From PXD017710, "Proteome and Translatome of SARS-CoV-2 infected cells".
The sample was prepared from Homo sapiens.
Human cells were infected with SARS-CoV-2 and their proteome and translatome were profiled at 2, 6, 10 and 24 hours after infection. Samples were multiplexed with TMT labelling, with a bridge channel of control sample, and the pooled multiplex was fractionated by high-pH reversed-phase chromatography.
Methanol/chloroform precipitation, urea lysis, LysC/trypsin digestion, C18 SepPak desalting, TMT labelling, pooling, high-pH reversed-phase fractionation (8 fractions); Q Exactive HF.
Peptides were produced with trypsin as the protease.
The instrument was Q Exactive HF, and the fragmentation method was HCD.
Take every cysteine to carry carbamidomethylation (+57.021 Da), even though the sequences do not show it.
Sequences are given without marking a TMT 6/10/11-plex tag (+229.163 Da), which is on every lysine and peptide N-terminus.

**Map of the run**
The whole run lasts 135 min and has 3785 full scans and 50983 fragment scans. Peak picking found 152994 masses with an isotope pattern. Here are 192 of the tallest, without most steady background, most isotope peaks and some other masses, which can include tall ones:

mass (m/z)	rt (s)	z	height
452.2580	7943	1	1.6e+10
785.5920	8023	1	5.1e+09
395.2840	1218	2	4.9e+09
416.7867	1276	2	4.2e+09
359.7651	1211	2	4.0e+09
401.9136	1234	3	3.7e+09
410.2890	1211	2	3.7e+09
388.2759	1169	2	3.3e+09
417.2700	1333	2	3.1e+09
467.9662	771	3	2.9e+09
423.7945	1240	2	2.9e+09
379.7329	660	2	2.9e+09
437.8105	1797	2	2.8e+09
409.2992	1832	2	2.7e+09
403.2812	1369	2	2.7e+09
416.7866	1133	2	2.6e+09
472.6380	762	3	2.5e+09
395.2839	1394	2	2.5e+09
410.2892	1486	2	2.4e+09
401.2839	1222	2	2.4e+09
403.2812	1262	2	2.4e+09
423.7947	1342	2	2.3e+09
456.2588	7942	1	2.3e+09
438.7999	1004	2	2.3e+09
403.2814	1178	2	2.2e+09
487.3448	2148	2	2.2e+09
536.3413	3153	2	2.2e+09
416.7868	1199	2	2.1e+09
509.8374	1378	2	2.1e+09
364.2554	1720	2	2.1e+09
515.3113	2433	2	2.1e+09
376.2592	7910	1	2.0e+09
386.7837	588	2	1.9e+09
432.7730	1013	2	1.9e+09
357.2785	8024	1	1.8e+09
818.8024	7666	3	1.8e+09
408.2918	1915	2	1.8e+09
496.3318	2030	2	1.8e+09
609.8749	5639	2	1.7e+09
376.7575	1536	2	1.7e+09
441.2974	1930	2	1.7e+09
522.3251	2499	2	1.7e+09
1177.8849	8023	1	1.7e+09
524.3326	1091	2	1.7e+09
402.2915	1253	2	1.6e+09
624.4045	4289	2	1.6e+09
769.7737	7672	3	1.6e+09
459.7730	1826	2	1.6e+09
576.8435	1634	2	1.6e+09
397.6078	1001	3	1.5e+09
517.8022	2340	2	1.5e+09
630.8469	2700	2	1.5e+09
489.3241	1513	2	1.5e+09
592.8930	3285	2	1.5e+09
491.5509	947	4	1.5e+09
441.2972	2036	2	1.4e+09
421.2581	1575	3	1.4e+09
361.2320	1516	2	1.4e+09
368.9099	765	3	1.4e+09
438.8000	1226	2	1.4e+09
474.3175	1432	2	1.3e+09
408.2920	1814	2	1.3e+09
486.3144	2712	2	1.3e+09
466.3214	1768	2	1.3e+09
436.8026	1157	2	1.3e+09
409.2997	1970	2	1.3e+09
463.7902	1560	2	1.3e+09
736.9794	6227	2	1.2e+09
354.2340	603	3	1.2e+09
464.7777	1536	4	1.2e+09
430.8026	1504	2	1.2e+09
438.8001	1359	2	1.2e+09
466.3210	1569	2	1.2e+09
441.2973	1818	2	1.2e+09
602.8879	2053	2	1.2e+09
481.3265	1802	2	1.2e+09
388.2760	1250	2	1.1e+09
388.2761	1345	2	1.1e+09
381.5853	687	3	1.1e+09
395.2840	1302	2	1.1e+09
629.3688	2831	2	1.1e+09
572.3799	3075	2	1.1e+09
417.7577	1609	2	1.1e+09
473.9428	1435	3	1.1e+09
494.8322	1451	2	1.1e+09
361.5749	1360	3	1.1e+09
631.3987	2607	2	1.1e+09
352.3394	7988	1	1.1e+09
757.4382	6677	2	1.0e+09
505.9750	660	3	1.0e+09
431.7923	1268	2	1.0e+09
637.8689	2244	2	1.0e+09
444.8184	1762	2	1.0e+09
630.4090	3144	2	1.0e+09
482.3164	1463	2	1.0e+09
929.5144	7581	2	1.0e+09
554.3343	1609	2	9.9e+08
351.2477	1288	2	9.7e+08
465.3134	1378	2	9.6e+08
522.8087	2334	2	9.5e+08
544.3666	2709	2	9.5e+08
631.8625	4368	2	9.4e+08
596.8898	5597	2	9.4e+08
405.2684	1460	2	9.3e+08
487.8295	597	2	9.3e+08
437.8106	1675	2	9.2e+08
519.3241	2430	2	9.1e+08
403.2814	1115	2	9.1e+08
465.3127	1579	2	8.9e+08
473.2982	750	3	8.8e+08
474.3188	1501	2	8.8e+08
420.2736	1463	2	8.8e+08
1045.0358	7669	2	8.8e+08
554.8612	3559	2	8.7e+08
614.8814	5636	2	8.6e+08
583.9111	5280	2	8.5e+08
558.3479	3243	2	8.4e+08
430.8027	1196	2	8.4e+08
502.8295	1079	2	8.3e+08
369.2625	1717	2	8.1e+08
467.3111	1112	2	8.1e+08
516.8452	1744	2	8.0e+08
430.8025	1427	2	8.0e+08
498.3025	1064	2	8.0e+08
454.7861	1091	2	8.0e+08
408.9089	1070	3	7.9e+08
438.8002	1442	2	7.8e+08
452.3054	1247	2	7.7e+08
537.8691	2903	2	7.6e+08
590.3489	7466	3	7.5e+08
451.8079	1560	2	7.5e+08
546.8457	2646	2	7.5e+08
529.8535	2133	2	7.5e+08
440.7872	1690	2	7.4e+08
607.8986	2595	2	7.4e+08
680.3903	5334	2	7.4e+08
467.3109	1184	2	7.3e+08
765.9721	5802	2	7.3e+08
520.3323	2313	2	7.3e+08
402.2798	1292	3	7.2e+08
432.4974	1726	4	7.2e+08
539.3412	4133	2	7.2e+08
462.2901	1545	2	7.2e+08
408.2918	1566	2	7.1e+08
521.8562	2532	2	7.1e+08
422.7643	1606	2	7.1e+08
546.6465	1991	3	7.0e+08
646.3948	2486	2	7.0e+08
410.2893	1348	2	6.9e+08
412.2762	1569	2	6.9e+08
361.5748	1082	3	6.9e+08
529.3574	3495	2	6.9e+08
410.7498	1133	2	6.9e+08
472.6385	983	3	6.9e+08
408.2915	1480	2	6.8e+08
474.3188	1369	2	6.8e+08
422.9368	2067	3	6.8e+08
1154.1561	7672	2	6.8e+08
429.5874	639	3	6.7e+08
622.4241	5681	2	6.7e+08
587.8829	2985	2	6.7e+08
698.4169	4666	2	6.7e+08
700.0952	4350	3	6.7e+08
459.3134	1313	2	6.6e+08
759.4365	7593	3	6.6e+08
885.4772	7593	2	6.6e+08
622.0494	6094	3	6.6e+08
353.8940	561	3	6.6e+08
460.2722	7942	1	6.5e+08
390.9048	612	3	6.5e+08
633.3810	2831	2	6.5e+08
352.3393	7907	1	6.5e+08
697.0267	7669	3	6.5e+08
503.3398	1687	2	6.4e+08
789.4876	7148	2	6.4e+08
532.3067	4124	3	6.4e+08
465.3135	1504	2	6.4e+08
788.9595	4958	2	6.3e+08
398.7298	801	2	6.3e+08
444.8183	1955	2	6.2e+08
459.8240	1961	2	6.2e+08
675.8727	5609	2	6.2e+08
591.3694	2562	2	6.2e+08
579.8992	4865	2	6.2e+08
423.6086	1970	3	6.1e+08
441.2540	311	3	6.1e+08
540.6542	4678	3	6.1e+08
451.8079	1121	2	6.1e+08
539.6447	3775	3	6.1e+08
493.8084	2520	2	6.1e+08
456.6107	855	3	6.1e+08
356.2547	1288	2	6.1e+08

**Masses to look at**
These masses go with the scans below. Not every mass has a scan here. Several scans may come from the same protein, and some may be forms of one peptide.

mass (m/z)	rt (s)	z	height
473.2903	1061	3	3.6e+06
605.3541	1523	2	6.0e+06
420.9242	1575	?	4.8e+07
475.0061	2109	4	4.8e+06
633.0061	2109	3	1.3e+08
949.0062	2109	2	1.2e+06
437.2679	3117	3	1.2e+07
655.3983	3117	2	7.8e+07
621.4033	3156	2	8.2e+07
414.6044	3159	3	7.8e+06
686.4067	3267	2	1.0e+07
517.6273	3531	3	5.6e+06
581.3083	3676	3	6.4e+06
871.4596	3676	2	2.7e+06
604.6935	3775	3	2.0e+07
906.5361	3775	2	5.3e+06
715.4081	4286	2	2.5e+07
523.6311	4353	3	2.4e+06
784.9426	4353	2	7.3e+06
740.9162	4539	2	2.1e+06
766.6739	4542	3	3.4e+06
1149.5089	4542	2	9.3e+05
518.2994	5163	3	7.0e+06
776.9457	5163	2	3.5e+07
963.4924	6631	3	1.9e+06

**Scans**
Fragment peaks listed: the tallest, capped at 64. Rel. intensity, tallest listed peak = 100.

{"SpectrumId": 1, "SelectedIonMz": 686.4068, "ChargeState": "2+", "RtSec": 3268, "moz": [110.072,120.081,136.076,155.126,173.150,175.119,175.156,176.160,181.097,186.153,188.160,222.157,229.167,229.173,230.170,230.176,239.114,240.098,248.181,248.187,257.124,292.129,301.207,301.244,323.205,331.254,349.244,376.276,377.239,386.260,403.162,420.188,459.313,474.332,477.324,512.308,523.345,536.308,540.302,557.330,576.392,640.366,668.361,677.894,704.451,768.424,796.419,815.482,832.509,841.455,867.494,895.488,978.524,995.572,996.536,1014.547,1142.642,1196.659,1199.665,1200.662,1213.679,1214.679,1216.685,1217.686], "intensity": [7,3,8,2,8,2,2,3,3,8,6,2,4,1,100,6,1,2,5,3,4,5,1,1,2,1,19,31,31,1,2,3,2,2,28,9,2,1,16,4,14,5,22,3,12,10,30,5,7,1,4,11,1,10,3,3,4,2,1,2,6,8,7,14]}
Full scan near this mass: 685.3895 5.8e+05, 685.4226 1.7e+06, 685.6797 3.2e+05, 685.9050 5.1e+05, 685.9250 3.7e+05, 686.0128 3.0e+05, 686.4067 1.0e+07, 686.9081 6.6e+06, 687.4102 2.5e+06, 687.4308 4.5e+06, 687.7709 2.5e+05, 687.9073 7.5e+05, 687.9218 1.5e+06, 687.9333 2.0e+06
Hits:
1) FYQQVTK | 99%
From: Protein transport protein Sec16A (SEC16A, O15027)
Peak identities: 120.08 = immonium F; 136.08 = immonium Y; 230.17 = intact tag; 257.12 = int. QQ; 292.13 = int. YQ; 349.24 = a1+; 376.28 = y1+; 377.24 = b1+; 420.19 = int. YQQ; 459.31 = y2-H2O+; 477.32 = y2+; 512.31 = a2+; 540.30 = b2+; 576.39 = y3+; 640.37 = a3+; 668.36 = b3+; 677.89 = p-NH3++; 704.45 = y4+; 768.42 = a4+; 796.42 = b4+; 815.48 = y5-NH3+; 832.51 = y5+; 867.49 = a5+; 895.49 = b5+; 978.52 = b6-H2O+; 995.57 = y6+; 996.54 = b6+

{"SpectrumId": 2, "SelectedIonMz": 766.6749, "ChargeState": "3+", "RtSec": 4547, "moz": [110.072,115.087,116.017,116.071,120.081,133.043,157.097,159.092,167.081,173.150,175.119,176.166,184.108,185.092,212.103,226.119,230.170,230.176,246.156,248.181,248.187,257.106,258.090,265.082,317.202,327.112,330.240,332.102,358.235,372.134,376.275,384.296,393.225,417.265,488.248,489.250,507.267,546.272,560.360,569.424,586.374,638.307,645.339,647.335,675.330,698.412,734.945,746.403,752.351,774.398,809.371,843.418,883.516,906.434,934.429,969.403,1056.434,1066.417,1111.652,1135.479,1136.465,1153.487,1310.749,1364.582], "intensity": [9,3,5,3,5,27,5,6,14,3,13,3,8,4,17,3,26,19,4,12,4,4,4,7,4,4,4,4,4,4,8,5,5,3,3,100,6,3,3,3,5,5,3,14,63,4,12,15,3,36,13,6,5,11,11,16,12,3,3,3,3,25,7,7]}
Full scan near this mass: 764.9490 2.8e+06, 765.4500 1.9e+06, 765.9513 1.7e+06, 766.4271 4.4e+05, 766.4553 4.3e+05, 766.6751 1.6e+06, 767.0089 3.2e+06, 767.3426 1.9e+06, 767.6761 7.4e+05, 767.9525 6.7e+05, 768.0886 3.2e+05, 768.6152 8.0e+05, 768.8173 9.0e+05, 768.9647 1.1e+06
Hits:
1) SGDWVCPNPSCGNMNFAR | 99%
From: TATA-binding protein-associated factor 2N (TAF15, Q92804)
Peak identities: 120.08 = immonium F; 133.04 = immonium C(cam); 157.10 = int. PS-CO; 159.09 = immonium W; 167.08 = int. PS-H2O; 175.12 = y1+; 184.11 = int. PN-CO; 185.09 = int. PS; 212.10 = int. PN; 230.17 = intact tag; 246.16 = y2+; 258.09 = int. CP; 317.20 = b1+; 332.10 = int. CGN; 372.13 = int. CPN; 393.23 = y3+; 489.25 = b3+; 507.27 = y4+; 638.31 = y5+; 647.34 = a4+; 675.33 = b4+; 746.40 = a5+; 752.35 = y6+; 774.40 = b5+; 809.37 = y7+; 906.43 = a6+; 934.43 = b6+; 969.40 = y8+; 1056.43 = y9+; 1135.48 = y10-H2O+; 1136.47 = y10-NH3+; 1153.49 = y10+; 1364.58 = y12+

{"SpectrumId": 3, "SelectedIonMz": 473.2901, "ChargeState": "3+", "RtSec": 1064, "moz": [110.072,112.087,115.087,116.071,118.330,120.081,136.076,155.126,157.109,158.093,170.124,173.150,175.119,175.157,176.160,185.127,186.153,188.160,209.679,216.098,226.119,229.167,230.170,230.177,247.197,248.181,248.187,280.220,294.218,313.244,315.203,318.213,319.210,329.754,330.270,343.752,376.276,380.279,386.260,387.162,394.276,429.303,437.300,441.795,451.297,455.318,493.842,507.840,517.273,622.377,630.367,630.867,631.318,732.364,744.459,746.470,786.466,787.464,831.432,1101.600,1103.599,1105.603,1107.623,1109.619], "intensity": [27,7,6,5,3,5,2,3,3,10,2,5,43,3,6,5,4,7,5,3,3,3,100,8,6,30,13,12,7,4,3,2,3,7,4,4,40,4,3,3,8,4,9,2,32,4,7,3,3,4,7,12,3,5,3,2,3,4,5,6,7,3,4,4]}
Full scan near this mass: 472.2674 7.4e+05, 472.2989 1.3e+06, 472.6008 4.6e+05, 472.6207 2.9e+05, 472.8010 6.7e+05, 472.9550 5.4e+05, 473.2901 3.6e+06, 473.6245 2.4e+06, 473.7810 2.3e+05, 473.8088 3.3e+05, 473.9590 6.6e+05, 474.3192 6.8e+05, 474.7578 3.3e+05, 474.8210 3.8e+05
Hits:
1) KVTNINDR | 99%
From: WAS/WASL-interacting protein family member 2 (WIPF2, Q8TF74)
Peak identities: 112.09 = immonium R-NH3; 157.11 = y1-H2O+; 158.09 = y1-NH3+; 175.12 = y1+; 230.17 = intact tag; 294.22 = b1++; 343.75 = b2++; 387.16 = y3-NH3+; 394.28 = b3++; 451.30 = b4++; 507.84 = b5++; 517.27 = y4+; 622.38 = b7++; 631.32 = y5+; 732.36 = y6+; 831.43 = y7+

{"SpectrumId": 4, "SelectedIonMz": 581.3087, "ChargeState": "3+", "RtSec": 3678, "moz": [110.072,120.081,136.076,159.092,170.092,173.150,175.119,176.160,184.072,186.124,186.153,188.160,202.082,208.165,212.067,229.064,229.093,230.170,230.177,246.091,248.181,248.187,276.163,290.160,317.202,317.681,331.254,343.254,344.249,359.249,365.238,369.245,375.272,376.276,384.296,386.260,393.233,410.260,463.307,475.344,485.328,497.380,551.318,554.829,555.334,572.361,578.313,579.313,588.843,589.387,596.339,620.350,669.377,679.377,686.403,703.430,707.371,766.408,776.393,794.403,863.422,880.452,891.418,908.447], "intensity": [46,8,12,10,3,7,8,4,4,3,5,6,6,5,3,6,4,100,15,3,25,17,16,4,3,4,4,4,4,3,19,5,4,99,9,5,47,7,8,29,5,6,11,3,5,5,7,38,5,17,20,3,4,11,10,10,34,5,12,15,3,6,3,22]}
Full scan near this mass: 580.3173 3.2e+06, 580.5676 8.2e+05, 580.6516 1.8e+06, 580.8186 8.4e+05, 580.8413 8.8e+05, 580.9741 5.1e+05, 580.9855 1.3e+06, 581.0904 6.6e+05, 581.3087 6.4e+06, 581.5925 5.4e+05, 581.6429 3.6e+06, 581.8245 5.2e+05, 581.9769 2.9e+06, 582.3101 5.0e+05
Hits:
1) YWQSNMNNVK | 99%
From: pre-mRNA 3' end processing protein WDR33 (WDR33, Q9C0J8)
Peak identities: 136.08 = immonium Y; 159.09 = immonium W; 184.07 = int. SN-H2O; 202.08 = int. SN; 229.09 = int. NN; 230.17 = intact tag; 246.09 = int. NM; 359.25 = y1-NH3+; 365.24 = a1+; 376.28 = y1+; 393.23 = b1+; 475.34 = y2+; 551.32 = a2+; 572.36 = y3-NH3+; 579.31 = b2+; 589.39 = y3+; 679.38 = a3+; 686.40 = y4-NH3+; 703.43 = y4+; 707.37 = b3+; 766.41 = a4+; 776.39 = b4-H2O+; 794.40 = b4+; 880.45 = a5+; 891.42 = b5-NH3+; 908.45 = b5+

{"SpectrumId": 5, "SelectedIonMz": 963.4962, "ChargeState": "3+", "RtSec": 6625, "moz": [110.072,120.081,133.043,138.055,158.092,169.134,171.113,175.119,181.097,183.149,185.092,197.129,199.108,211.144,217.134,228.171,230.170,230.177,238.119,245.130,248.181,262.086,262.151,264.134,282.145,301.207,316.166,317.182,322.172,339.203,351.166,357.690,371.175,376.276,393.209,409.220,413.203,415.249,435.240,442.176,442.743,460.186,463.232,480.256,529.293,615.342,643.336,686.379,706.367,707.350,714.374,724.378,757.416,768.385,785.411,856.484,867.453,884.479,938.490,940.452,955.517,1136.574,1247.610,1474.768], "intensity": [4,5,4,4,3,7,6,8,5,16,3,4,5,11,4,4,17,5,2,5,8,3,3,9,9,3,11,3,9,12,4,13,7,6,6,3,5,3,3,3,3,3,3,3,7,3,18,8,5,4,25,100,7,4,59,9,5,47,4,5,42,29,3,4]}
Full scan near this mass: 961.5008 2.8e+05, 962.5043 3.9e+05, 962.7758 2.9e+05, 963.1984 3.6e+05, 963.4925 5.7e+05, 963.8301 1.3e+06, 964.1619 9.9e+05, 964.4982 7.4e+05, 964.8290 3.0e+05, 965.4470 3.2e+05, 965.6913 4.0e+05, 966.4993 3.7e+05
Hits:
1) ANNNAAVAPTTCPLQPVTDPFAFSR | 99%
From: Protein transport protein Sec16A (SEC16A, O15027)
Peak identities: 120.08 = immonium F; 133.04 = immonium C(cam); 158.09 = y1-NH3+; 169.13 = int. PV-CO; 171.11 = int. AV; 175.12 = y1+; 181.10 = int. PT-H2O; 183.15 = int. PL-CO; 197.13 = int. PV; 199.11 = int. PT; 211.14 = int. PL; 217.13 = int. PF-CO; 230.17 = intact tag; 245.13 = int. PF; 262.09 = int. TC; 262.15 = y2+; 301.21 = b1+; 316.17 = int. PFA; 339.20 = int. PLQ; 371.18 = int. CPL; 409.22 = y3+; 413.20 = int. PVTD; 415.25 = b2+; 460.19 = int. PTTC; 463.23 = y4-NH3+; 480.26 = y4+; 529.29 = b3+; 615.34 = a4+; 643.34 = b4+; 686.38 = a5+; 706.37 = y6-H2O+; 707.35 = y6-NH3+; 714.37 = b5+; 724.38 = y6+; 757.42 = a6+; 768.39 = b6-NH3+; 785.41 = b6+; 856.48 = a7+; 867.45 = b7-NH3+; 884.48 = b7+; 938.49 = b8-NH3+; 940.45 = y8+; 955.52 = b8+; 1136.57 = y10+; 1247.61 = y11-NH3+; 1474.77 = y13+

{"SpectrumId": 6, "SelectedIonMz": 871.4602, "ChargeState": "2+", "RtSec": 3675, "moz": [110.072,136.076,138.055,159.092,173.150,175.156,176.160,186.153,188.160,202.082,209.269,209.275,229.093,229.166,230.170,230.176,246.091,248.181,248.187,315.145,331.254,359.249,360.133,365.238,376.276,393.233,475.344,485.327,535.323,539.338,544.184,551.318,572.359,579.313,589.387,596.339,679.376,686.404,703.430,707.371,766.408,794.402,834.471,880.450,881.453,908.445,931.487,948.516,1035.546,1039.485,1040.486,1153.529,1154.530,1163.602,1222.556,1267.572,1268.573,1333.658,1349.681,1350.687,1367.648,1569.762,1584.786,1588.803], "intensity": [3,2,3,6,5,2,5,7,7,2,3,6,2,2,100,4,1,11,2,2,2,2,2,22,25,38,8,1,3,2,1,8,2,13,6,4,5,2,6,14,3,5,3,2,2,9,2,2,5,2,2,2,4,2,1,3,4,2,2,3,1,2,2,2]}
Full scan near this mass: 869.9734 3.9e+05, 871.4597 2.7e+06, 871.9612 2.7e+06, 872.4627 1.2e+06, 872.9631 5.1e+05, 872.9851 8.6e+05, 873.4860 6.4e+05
Same neutral mass as scan 4, in a different charge state and at about the same time. The peaks in common include scan 4's b2+, b3+, b4+, b5+, y1+, y2+, y3+ and y4+.
Hits:
1) YWQSNMNNVK | 99%
From: pre-mRNA 3' end processing protein WDR33 (WDR33, Q9C0J8)
Peak identities: 136.08 = immonium Y; 159.09 = immonium W; 202.08 = int. SN; 229.09 = int. NN; 230.17 = intact tag; 246.09 = int. NM; 315.15 = int. WQ; 359.25 = y1-NH3+; 360.13 = int. NMN; 365.24 = a1+; 376.28 = y1+; 393.23 = b1+; 475.34 = y2+; 551.32 = a2+; 572.36 = y3-NH3+; 579.31 = b2+; 589.39 = y3+; 679.38 = a3+; 686.40 = y4-NH3+; 703.43 = y4+; 707.37 = b3+; 766.41 = a4+; 794.40 = b4+; 834.47 = y5+; 880.45 = a5+; 881.45 = a5+ 13C; 908.45 = b5+; 931.49 = y6-NH3+; 948.52 = y6+; 1035.55 = y7+; 1039.49 = b6+; 1040.49 = b6+ 13C; 1153.53 = b7+; 1163.60 = y8+; 1267.57 = b8+; 1268.57 = b8+ 13C; 1349.68 = y9+; 1350.69 = y9+ 13C

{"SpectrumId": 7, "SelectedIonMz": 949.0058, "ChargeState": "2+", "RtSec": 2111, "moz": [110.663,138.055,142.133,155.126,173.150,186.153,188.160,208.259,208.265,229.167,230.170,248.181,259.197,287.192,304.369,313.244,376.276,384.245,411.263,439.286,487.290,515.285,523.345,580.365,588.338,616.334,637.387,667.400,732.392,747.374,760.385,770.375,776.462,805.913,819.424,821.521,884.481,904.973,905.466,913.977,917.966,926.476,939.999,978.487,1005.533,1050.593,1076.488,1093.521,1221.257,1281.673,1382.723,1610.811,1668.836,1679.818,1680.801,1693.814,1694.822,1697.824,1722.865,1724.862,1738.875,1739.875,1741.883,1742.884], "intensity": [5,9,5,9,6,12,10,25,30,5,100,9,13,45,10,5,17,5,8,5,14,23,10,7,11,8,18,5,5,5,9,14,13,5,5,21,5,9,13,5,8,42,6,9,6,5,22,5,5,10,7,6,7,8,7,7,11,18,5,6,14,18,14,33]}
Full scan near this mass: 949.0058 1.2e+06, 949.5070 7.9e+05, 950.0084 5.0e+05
Hits:
1) GPMTGSSGGDR[Dimethyl]GGFK | 90%
From: TATA-binding protein-associated factor 2N (TAF15, Q92804)
Peak identities: 230.17 = intact tag; 259.20 = a1+; 287.19 = b1+; 376.28 = y1+; 384.25 = b2+; 487.29 = a3+; 515.29 = b3+; 523.35 = y2+; 580.37 = y3+; 588.34 = a4+; 616.33 = b4+; 637.39 = y4+; 732.39 = a6+; 760.39 = b6+; 805.91 = y14++; 821.52 = y5+; 940.00 = p-H2O++; 1050.59 = y8+; 1076.49 = b10+; 1281.67 = y11+; 1382.72 = y12+; 1610.81 = y14+

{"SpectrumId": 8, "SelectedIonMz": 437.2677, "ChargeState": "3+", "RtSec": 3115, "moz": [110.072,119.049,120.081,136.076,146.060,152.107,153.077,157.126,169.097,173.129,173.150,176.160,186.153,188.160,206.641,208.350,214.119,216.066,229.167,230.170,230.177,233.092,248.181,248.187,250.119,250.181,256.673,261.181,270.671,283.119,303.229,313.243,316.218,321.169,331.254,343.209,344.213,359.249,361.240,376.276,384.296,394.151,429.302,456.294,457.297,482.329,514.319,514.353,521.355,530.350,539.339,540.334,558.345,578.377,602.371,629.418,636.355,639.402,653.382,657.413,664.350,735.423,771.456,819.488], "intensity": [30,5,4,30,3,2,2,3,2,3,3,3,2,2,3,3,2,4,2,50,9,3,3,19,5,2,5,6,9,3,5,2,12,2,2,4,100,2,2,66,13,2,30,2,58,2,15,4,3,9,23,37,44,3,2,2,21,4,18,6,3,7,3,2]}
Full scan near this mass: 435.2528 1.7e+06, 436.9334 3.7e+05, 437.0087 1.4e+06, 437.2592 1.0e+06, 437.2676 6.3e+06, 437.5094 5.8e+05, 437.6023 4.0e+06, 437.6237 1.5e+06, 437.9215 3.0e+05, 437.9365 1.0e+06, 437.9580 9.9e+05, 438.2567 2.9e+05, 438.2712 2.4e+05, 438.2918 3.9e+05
Hits:
1) NLTVNYK | 99%
From: Sulfide:quinone oxidoreductase, mitochondrial (SQOR, Q9Y6N5)
Peak identities: 136.08 = immonium Y; 214.12 = int. VN; 230.17 = intact tag; 316.22 = a1+; 344.21 = b1+; 359.25 = y1-NH3+; 376.28 = y1+; 429.30 = a2+; 457.30 = b2+; 530.35 = a3+; 539.34 = y2+; 540.33 = b3-H2O+; 558.35 = b3+; 629.42 = a4+; 636.36 = y3-NH3+; 639.40 = b4-H2O+; 653.38 = y3+; 657.41 = b4+; 735.42 = y4-NH3+; 771.46 = b5+

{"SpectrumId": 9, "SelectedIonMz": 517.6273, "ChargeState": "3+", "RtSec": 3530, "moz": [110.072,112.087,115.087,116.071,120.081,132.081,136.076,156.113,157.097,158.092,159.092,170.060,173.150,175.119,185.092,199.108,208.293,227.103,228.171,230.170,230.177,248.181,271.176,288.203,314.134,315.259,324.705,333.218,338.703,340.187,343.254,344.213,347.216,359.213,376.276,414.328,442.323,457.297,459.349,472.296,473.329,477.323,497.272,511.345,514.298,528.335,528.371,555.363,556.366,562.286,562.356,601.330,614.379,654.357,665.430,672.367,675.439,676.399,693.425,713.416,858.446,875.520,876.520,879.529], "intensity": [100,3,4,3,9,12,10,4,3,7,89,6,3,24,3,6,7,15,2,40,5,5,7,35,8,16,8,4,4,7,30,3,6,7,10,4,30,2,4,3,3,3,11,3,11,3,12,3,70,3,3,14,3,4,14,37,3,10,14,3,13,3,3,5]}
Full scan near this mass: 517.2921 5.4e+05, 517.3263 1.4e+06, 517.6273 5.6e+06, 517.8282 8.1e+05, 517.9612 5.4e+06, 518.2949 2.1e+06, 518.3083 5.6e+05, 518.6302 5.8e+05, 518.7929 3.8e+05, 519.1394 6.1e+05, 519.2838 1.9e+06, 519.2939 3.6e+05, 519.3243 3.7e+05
Hits:
1) IVNHWASPELR | 99%
From: Protein transport protein Sec16A (SEC16A, O15027)
Peak identities: 110.07 = immonium H; 112.09 = immonium R-NH3; 157.10 = int. SP-CO; 158.09 = y1-NH3+; 159.09 = immonium W; 175.12 = y1+; 185.09 = int. SP; 199.11 = int. PE-CO; 227.10 = int. PE; 230.17 = intact tag; 271.18 = y2-NH3+; 288.20 = y2+; 314.13 = int. SPE; 315.26 = a1+; 338.70 = b4-NH3++; 340.19 = int. PEL; 343.25 = b1+; 347.22 = b4++; 414.33 = a2+; 442.32 = b2+; 497.27 = y4-NH3+; 514.30 = y4+; 528.37 = a3+; 556.37 = b3+; 601.33 = y5+; 654.36 = y6-H2O+; 665.43 = a4+; 672.37 = y6+; 676.40 = b4-NH3+; 693.43 = b4+; 858.45 = y7+

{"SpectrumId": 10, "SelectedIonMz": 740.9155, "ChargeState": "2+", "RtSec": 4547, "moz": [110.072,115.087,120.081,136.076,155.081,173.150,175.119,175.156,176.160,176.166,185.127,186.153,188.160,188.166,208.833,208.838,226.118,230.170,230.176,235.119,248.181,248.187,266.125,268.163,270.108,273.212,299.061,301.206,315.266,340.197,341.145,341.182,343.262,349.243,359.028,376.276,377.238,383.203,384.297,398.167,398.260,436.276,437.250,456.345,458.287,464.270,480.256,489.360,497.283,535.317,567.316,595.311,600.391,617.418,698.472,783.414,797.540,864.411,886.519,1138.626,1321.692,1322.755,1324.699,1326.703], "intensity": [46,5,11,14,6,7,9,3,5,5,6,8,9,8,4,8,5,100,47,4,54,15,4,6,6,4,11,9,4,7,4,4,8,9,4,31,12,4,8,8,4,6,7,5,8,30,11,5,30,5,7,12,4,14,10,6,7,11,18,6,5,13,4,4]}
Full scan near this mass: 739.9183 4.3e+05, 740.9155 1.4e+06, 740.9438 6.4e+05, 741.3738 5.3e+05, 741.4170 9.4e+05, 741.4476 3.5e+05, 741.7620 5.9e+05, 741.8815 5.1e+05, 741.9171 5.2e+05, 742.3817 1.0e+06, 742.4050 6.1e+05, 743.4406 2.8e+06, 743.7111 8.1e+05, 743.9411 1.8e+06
Hits:
1) FSMPGDQIK | 99%
From: Protein mono-ADP-ribosyltransferase PARP4 (PARP4, Q9UKK3)
Peak identities: 120.08 = immonium F; 230.17 = intact tag; 270.11 = int. PGD; 349.24 = a1+; 376.28 = y1+; 377.24 = b1+; 398.17 = int. PGDQ; 436.28 = a2+; 464.27 = b2+; 489.36 = y2+; 567.32 = a3+; 595.31 = b3+; 600.39 = y3-NH3+; 617.42 = y3+; 864.41 = b6+; 886.52 = y6+

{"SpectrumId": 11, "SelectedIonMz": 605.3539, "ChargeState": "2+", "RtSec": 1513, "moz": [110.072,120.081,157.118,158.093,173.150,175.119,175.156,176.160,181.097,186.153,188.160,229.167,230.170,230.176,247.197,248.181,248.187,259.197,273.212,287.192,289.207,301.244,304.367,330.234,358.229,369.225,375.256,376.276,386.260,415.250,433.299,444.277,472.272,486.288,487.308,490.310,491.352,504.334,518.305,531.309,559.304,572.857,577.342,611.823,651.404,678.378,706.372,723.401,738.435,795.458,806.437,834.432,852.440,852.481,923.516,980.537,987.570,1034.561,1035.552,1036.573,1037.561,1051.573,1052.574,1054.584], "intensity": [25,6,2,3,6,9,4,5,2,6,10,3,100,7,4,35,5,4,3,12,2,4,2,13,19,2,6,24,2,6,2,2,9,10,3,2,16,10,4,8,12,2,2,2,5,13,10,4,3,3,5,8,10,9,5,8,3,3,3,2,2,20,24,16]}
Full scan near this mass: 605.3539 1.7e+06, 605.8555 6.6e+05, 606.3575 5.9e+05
Hits:
1) GAGGSFQK | 99%
From: Secretory carrier-associated membrane protein 4 (SCAMP4, Q969E2)
Peak identities: 120.08 = immonium F; 230.17 = intact tag; 259.20 = a1+; 287.19 = b1+; 330.23 = a2+; 358.23 = b2+; 376.28 = y1+; 415.25 = b3+; 444.28 = a4+; 472.27 = b4+; 487.31 = y2-NH3+; 504.33 = y2+; 531.31 = a5+; 559.30 = b5+; 651.40 = y3+; 678.38 = a6+; 706.37 = b6+; 738.44 = y4+; 795.46 = y5+; 806.44 = a7+; 834.43 = b7+; 852.48 = y6+; 923.52 = y7+

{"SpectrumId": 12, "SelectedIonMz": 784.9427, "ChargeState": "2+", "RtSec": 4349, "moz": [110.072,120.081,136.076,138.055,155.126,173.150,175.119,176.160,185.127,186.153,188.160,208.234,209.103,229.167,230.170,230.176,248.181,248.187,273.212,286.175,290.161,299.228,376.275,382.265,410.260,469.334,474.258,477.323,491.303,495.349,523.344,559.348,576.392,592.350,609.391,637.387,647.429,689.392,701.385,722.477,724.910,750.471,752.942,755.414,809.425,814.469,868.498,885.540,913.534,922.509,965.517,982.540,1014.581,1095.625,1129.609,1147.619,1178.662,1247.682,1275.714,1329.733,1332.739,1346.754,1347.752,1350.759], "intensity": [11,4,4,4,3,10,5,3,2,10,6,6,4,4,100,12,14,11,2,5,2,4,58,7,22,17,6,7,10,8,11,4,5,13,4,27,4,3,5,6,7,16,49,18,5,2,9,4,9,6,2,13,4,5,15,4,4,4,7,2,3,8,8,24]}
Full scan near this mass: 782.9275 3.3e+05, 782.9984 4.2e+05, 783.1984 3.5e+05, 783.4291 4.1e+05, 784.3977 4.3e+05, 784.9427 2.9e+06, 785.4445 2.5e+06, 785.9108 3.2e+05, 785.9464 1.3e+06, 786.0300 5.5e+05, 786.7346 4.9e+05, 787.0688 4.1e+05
Hits:
1) PM[Oxidation]INLYTDK | 95%
From: TATA-binding protein-associated factor 2N (TAF15, Q92804)
Peak identities: 136.08 = immonium Y; 230.17 = intact tag; 299.23 = a1+; 376.28 = y1+; 410.26 = b2-CH4SO+; 474.26 = b2+; 491.30 = y2+; 523.34 = b3-CH4SO+; 559.35 = a3+; 592.35 = y3+; 637.39 = b4-CH4SO+; 701.39 = b4+; 750.47 = b5-CH4SO+; 752.94 = p-CH4SO++; 755.41 = y4+; 814.47 = b5+; 868.50 = y5+; 913.53 = b6-CH4SO+; 965.52 = y6-NH3+; 982.54 = y6+; 1014.58 = b7-CH4SO+; 1095.63 = y7+; 1129.61 = b8-CH4SO+; 1178.66 = y8-CH4SO+

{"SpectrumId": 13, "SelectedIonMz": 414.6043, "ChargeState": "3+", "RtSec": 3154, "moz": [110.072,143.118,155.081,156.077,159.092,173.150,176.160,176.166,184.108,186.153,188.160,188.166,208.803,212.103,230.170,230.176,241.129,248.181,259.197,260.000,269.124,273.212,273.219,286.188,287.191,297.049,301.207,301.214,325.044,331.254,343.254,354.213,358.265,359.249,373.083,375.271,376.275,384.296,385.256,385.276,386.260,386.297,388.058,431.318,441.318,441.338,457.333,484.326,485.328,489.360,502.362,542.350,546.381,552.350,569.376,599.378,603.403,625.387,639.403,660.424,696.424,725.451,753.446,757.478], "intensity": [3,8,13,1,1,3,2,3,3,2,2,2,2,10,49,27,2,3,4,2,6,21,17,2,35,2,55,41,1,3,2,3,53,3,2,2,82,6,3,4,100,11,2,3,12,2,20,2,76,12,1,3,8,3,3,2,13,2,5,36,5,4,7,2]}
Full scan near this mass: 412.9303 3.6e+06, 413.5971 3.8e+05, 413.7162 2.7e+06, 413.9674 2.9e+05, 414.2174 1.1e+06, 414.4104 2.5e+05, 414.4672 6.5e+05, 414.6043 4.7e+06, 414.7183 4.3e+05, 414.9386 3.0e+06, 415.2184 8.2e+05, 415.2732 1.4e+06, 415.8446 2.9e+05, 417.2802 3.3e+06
Hits:
1) GVVPGGGLK | 99%
From: Eukaryotic translation initiation factor 3 subunit J (EIF3J, O75822)
Peak identities: 155.08 = int. PG; 212.10 = int. PGG; 230.17 = intact tag; 259.20 = a1+; 269.12 = int. PGGG; 286.19 = y7+++; 287.19 = b1+; 358.27 = a2+; 359.25 = y1-NH3+; 376.28 = y1+; 386.26 = b2+; 457.33 = a3+; 485.33 = b3+; 489.36 = y2+; 546.38 = y3+; 603.40 = y4+; 639.40 = b5+; 660.42 = y5+; 696.42 = b6+; 725.45 = a7+; 753.45 = b7+; 757.48 = y6+

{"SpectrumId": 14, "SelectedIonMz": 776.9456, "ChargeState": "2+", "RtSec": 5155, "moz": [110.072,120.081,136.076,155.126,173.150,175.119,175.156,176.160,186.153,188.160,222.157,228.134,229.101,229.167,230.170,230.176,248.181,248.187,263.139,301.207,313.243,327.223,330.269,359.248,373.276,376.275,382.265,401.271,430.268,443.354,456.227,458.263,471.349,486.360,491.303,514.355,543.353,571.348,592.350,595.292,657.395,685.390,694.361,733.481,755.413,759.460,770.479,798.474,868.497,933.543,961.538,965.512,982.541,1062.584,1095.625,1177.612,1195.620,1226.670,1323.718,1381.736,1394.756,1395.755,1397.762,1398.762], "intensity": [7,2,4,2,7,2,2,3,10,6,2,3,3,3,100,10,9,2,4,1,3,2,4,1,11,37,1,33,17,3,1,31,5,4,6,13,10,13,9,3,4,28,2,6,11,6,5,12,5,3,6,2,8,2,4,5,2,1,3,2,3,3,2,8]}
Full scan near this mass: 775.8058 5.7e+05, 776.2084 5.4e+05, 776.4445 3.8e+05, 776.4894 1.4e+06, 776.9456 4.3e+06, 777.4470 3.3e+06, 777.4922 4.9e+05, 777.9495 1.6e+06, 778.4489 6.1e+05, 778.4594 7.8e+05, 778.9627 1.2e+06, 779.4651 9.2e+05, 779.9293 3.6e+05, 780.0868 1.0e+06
Against scan 12, the neutral mass is about 15.99 Da lighter. Recurring here: scan 12's y1+, y2+, y3+, y4+, y5+, y6+ and y7+. Moved by the same mass: that scan's b2+ to 458.26, b4+ to 685.39, b5+ to 798.47.
Hits:
1) PMINLYTDK | 99%
From: TATA-binding protein-associated factor 2N (TAF15, Q92804)
Peak identities: 136.08 = immonium Y; 228.13 = int. IN; 230.17 = intact tag; 327.22 = b1+; 359.25 = y1-NH3+; 376.28 = y1+; 430.27 = a2+; 458.26 = b2+; 491.30 = y2+; 543.35 = a3+; 571.35 = b3+; 592.35 = y3+; 657.40 = a4+; 685.39 = b4+; 755.41 = y4+; 770.48 = a5+; 798.47 = b5+; 868.50 = y5+; 933.54 = a6+; 961.54 = b6+; 965.51 = y6-NH3+; 982.54 = y6+; 1062.58 = b7+; 1095.63 = y7+; 1177.61 = b8+; 1226.67 = y8+

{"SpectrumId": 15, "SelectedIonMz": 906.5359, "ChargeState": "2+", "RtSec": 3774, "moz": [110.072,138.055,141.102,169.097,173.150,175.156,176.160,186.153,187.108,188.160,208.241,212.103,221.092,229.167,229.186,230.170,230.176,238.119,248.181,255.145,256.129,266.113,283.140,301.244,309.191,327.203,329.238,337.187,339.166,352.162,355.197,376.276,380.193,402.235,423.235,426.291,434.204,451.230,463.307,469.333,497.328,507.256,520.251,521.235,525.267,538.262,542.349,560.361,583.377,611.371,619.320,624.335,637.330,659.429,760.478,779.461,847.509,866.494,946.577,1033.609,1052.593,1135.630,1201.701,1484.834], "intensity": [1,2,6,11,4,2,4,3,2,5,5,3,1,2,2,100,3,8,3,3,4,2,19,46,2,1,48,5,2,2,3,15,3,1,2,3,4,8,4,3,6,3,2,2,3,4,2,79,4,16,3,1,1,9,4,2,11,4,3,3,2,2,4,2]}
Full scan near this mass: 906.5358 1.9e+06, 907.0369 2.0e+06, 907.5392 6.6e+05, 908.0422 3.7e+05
Hits:
1) VPANPASVSTVPSK | 99%
From: Mitochondrial antiviral-signaling protein (MAVS, Q7Z434)
Peak identities: 141.10 = int. PA-CO; 169.10 = int. PA; 187.11 = int. SV; 212.10 = int. NP; 230.17 = intact tag; 238.12 = int. PAS-H2O; 256.13 = int. PAS; 283.14 = int. PAN; 301.24 = a1+; 329.24 = b1+; 355.20 = int. PASV; 376.28 = y1+; 380.19 = int. PANP; 426.29 = b2+; 451.23 = int. PANPA; 463.31 = y2+; 469.33 = a3+; 497.33 = b3+; 538.26 = int. PANPAS; 542.35 = y3-H2O+; 560.36 = y3+; 583.38 = a4+; 611.37 = b4+; 659.43 = y4+; 760.48 = y5+; 779.46 = b6+; 847.51 = y6+; 866.49 = b7+; 946.58 = y7+; 1033.61 = y8+; 1052.59 = b9+; 1135.63 = b10-H2O+; 1201.70 = y10+

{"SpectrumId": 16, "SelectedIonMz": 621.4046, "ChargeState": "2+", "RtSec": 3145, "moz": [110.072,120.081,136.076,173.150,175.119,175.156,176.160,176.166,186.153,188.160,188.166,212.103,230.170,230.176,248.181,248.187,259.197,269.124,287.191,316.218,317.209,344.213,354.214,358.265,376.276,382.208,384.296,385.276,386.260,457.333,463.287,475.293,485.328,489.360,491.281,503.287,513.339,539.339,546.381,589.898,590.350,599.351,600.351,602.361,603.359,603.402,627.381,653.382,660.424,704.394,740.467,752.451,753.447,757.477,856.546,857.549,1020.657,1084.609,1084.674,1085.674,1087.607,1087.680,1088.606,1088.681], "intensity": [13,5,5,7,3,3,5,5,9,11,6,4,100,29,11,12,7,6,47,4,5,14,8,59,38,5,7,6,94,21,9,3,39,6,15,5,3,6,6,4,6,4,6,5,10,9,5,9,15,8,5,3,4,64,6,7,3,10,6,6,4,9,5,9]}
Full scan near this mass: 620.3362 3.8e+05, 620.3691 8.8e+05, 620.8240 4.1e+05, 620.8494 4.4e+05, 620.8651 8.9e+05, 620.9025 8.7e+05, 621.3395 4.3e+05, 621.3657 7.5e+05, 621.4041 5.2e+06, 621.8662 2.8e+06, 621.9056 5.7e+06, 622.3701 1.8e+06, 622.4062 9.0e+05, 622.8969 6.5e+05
Same neutral mass as scan 13, in a different charge state and at about the same time. Recurring here: scan 13's b3+, b7+, y1+, y2+, y3+, y4+, y5+ and y6+.
Hits:
1) GVVPGGGLK | 99%
From: Eukaryotic translation initiation factor 3 subunit J (EIF3J, O75822)
Peak identities: 212.10 = int. PGG; 230.17 = intact tag; 259.20 = a1+; 269.12 = int. PGGG; 287.19 = b1+; 358.27 = a2+; 376.28 = y1+; 382.21 = int. PGGGL; 386.26 = b2+; 457.33 = a3+; 485.33 = b3+; 489.36 = y2+; 546.38 = y3+; 603.40 = y4+; 660.42 = y5+; 753.45 = b7+; 757.48 = y6+; 856.55 = y7+

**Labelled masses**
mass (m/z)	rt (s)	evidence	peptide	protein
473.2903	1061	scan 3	KVTNINDR	WIPF2
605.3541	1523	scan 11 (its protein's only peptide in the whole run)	GAGGSFQK	SCAMP4 (rests on one peptide)
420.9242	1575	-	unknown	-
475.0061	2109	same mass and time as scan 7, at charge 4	GPMTGSSGGDR[Dimethyl]GGFK	TAF15
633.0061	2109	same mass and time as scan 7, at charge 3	GPMTGSSGGDR[Dimethyl]GGFK	TAF15
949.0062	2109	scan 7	GPMTGSSGGDR[Dimethyl]GGFK	TAF15
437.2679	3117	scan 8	NLTVNYK	SQOR
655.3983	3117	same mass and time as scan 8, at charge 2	NLTVNYK	SQOR
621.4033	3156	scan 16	GVVPGGGLK	EIF3J
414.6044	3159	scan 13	GVVPGGGLK	EIF3J
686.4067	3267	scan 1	FYQQVTK	SEC16A
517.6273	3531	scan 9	IVNHWASPELR	SEC16A
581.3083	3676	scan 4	YWQSNMNNVK	WDR33
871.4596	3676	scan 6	YWQSNMNNVK	WDR33
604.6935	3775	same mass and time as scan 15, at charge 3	VPANPASVSTVPSK	MAVS
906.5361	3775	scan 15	VPANPASVSTVPSK	MAVS
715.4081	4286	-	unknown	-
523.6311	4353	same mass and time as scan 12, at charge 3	PM[Oxidation]INLYTDK	TAF15
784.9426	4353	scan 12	PM[Oxidation]INLYTDK	TAF15
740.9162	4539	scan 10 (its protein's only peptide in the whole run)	FSMPGDQIK	PARP4 (rests on one peptide)
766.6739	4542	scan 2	SGDWVCPNPSCGNMNFAR	TAF15
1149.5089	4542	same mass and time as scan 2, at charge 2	SGDWVCPNPSCGNMNFAR	TAF15
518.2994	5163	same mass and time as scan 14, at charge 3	PMINLYTDK	TAF15
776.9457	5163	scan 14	PMINLYTDK	TAF15
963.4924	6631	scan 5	ANNNAAVAPTTCPLQPVTDPFAFSR	SEC16A

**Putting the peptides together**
- Scans 1, 5 and 9: 3 peptides of Protein transport protein Sec16A (SEC16A, O15027). These scans cover residues 35-59, 308-318 and 1040-1046 of its 2357 residues.
- Scans 2, 7, 12 and 14: 3 peptides of TATA-binding protein-associated factor 2N (TAF15, Q92804). These scans cover residues 196-210, 269-277 and 355-372 of its 592 residues.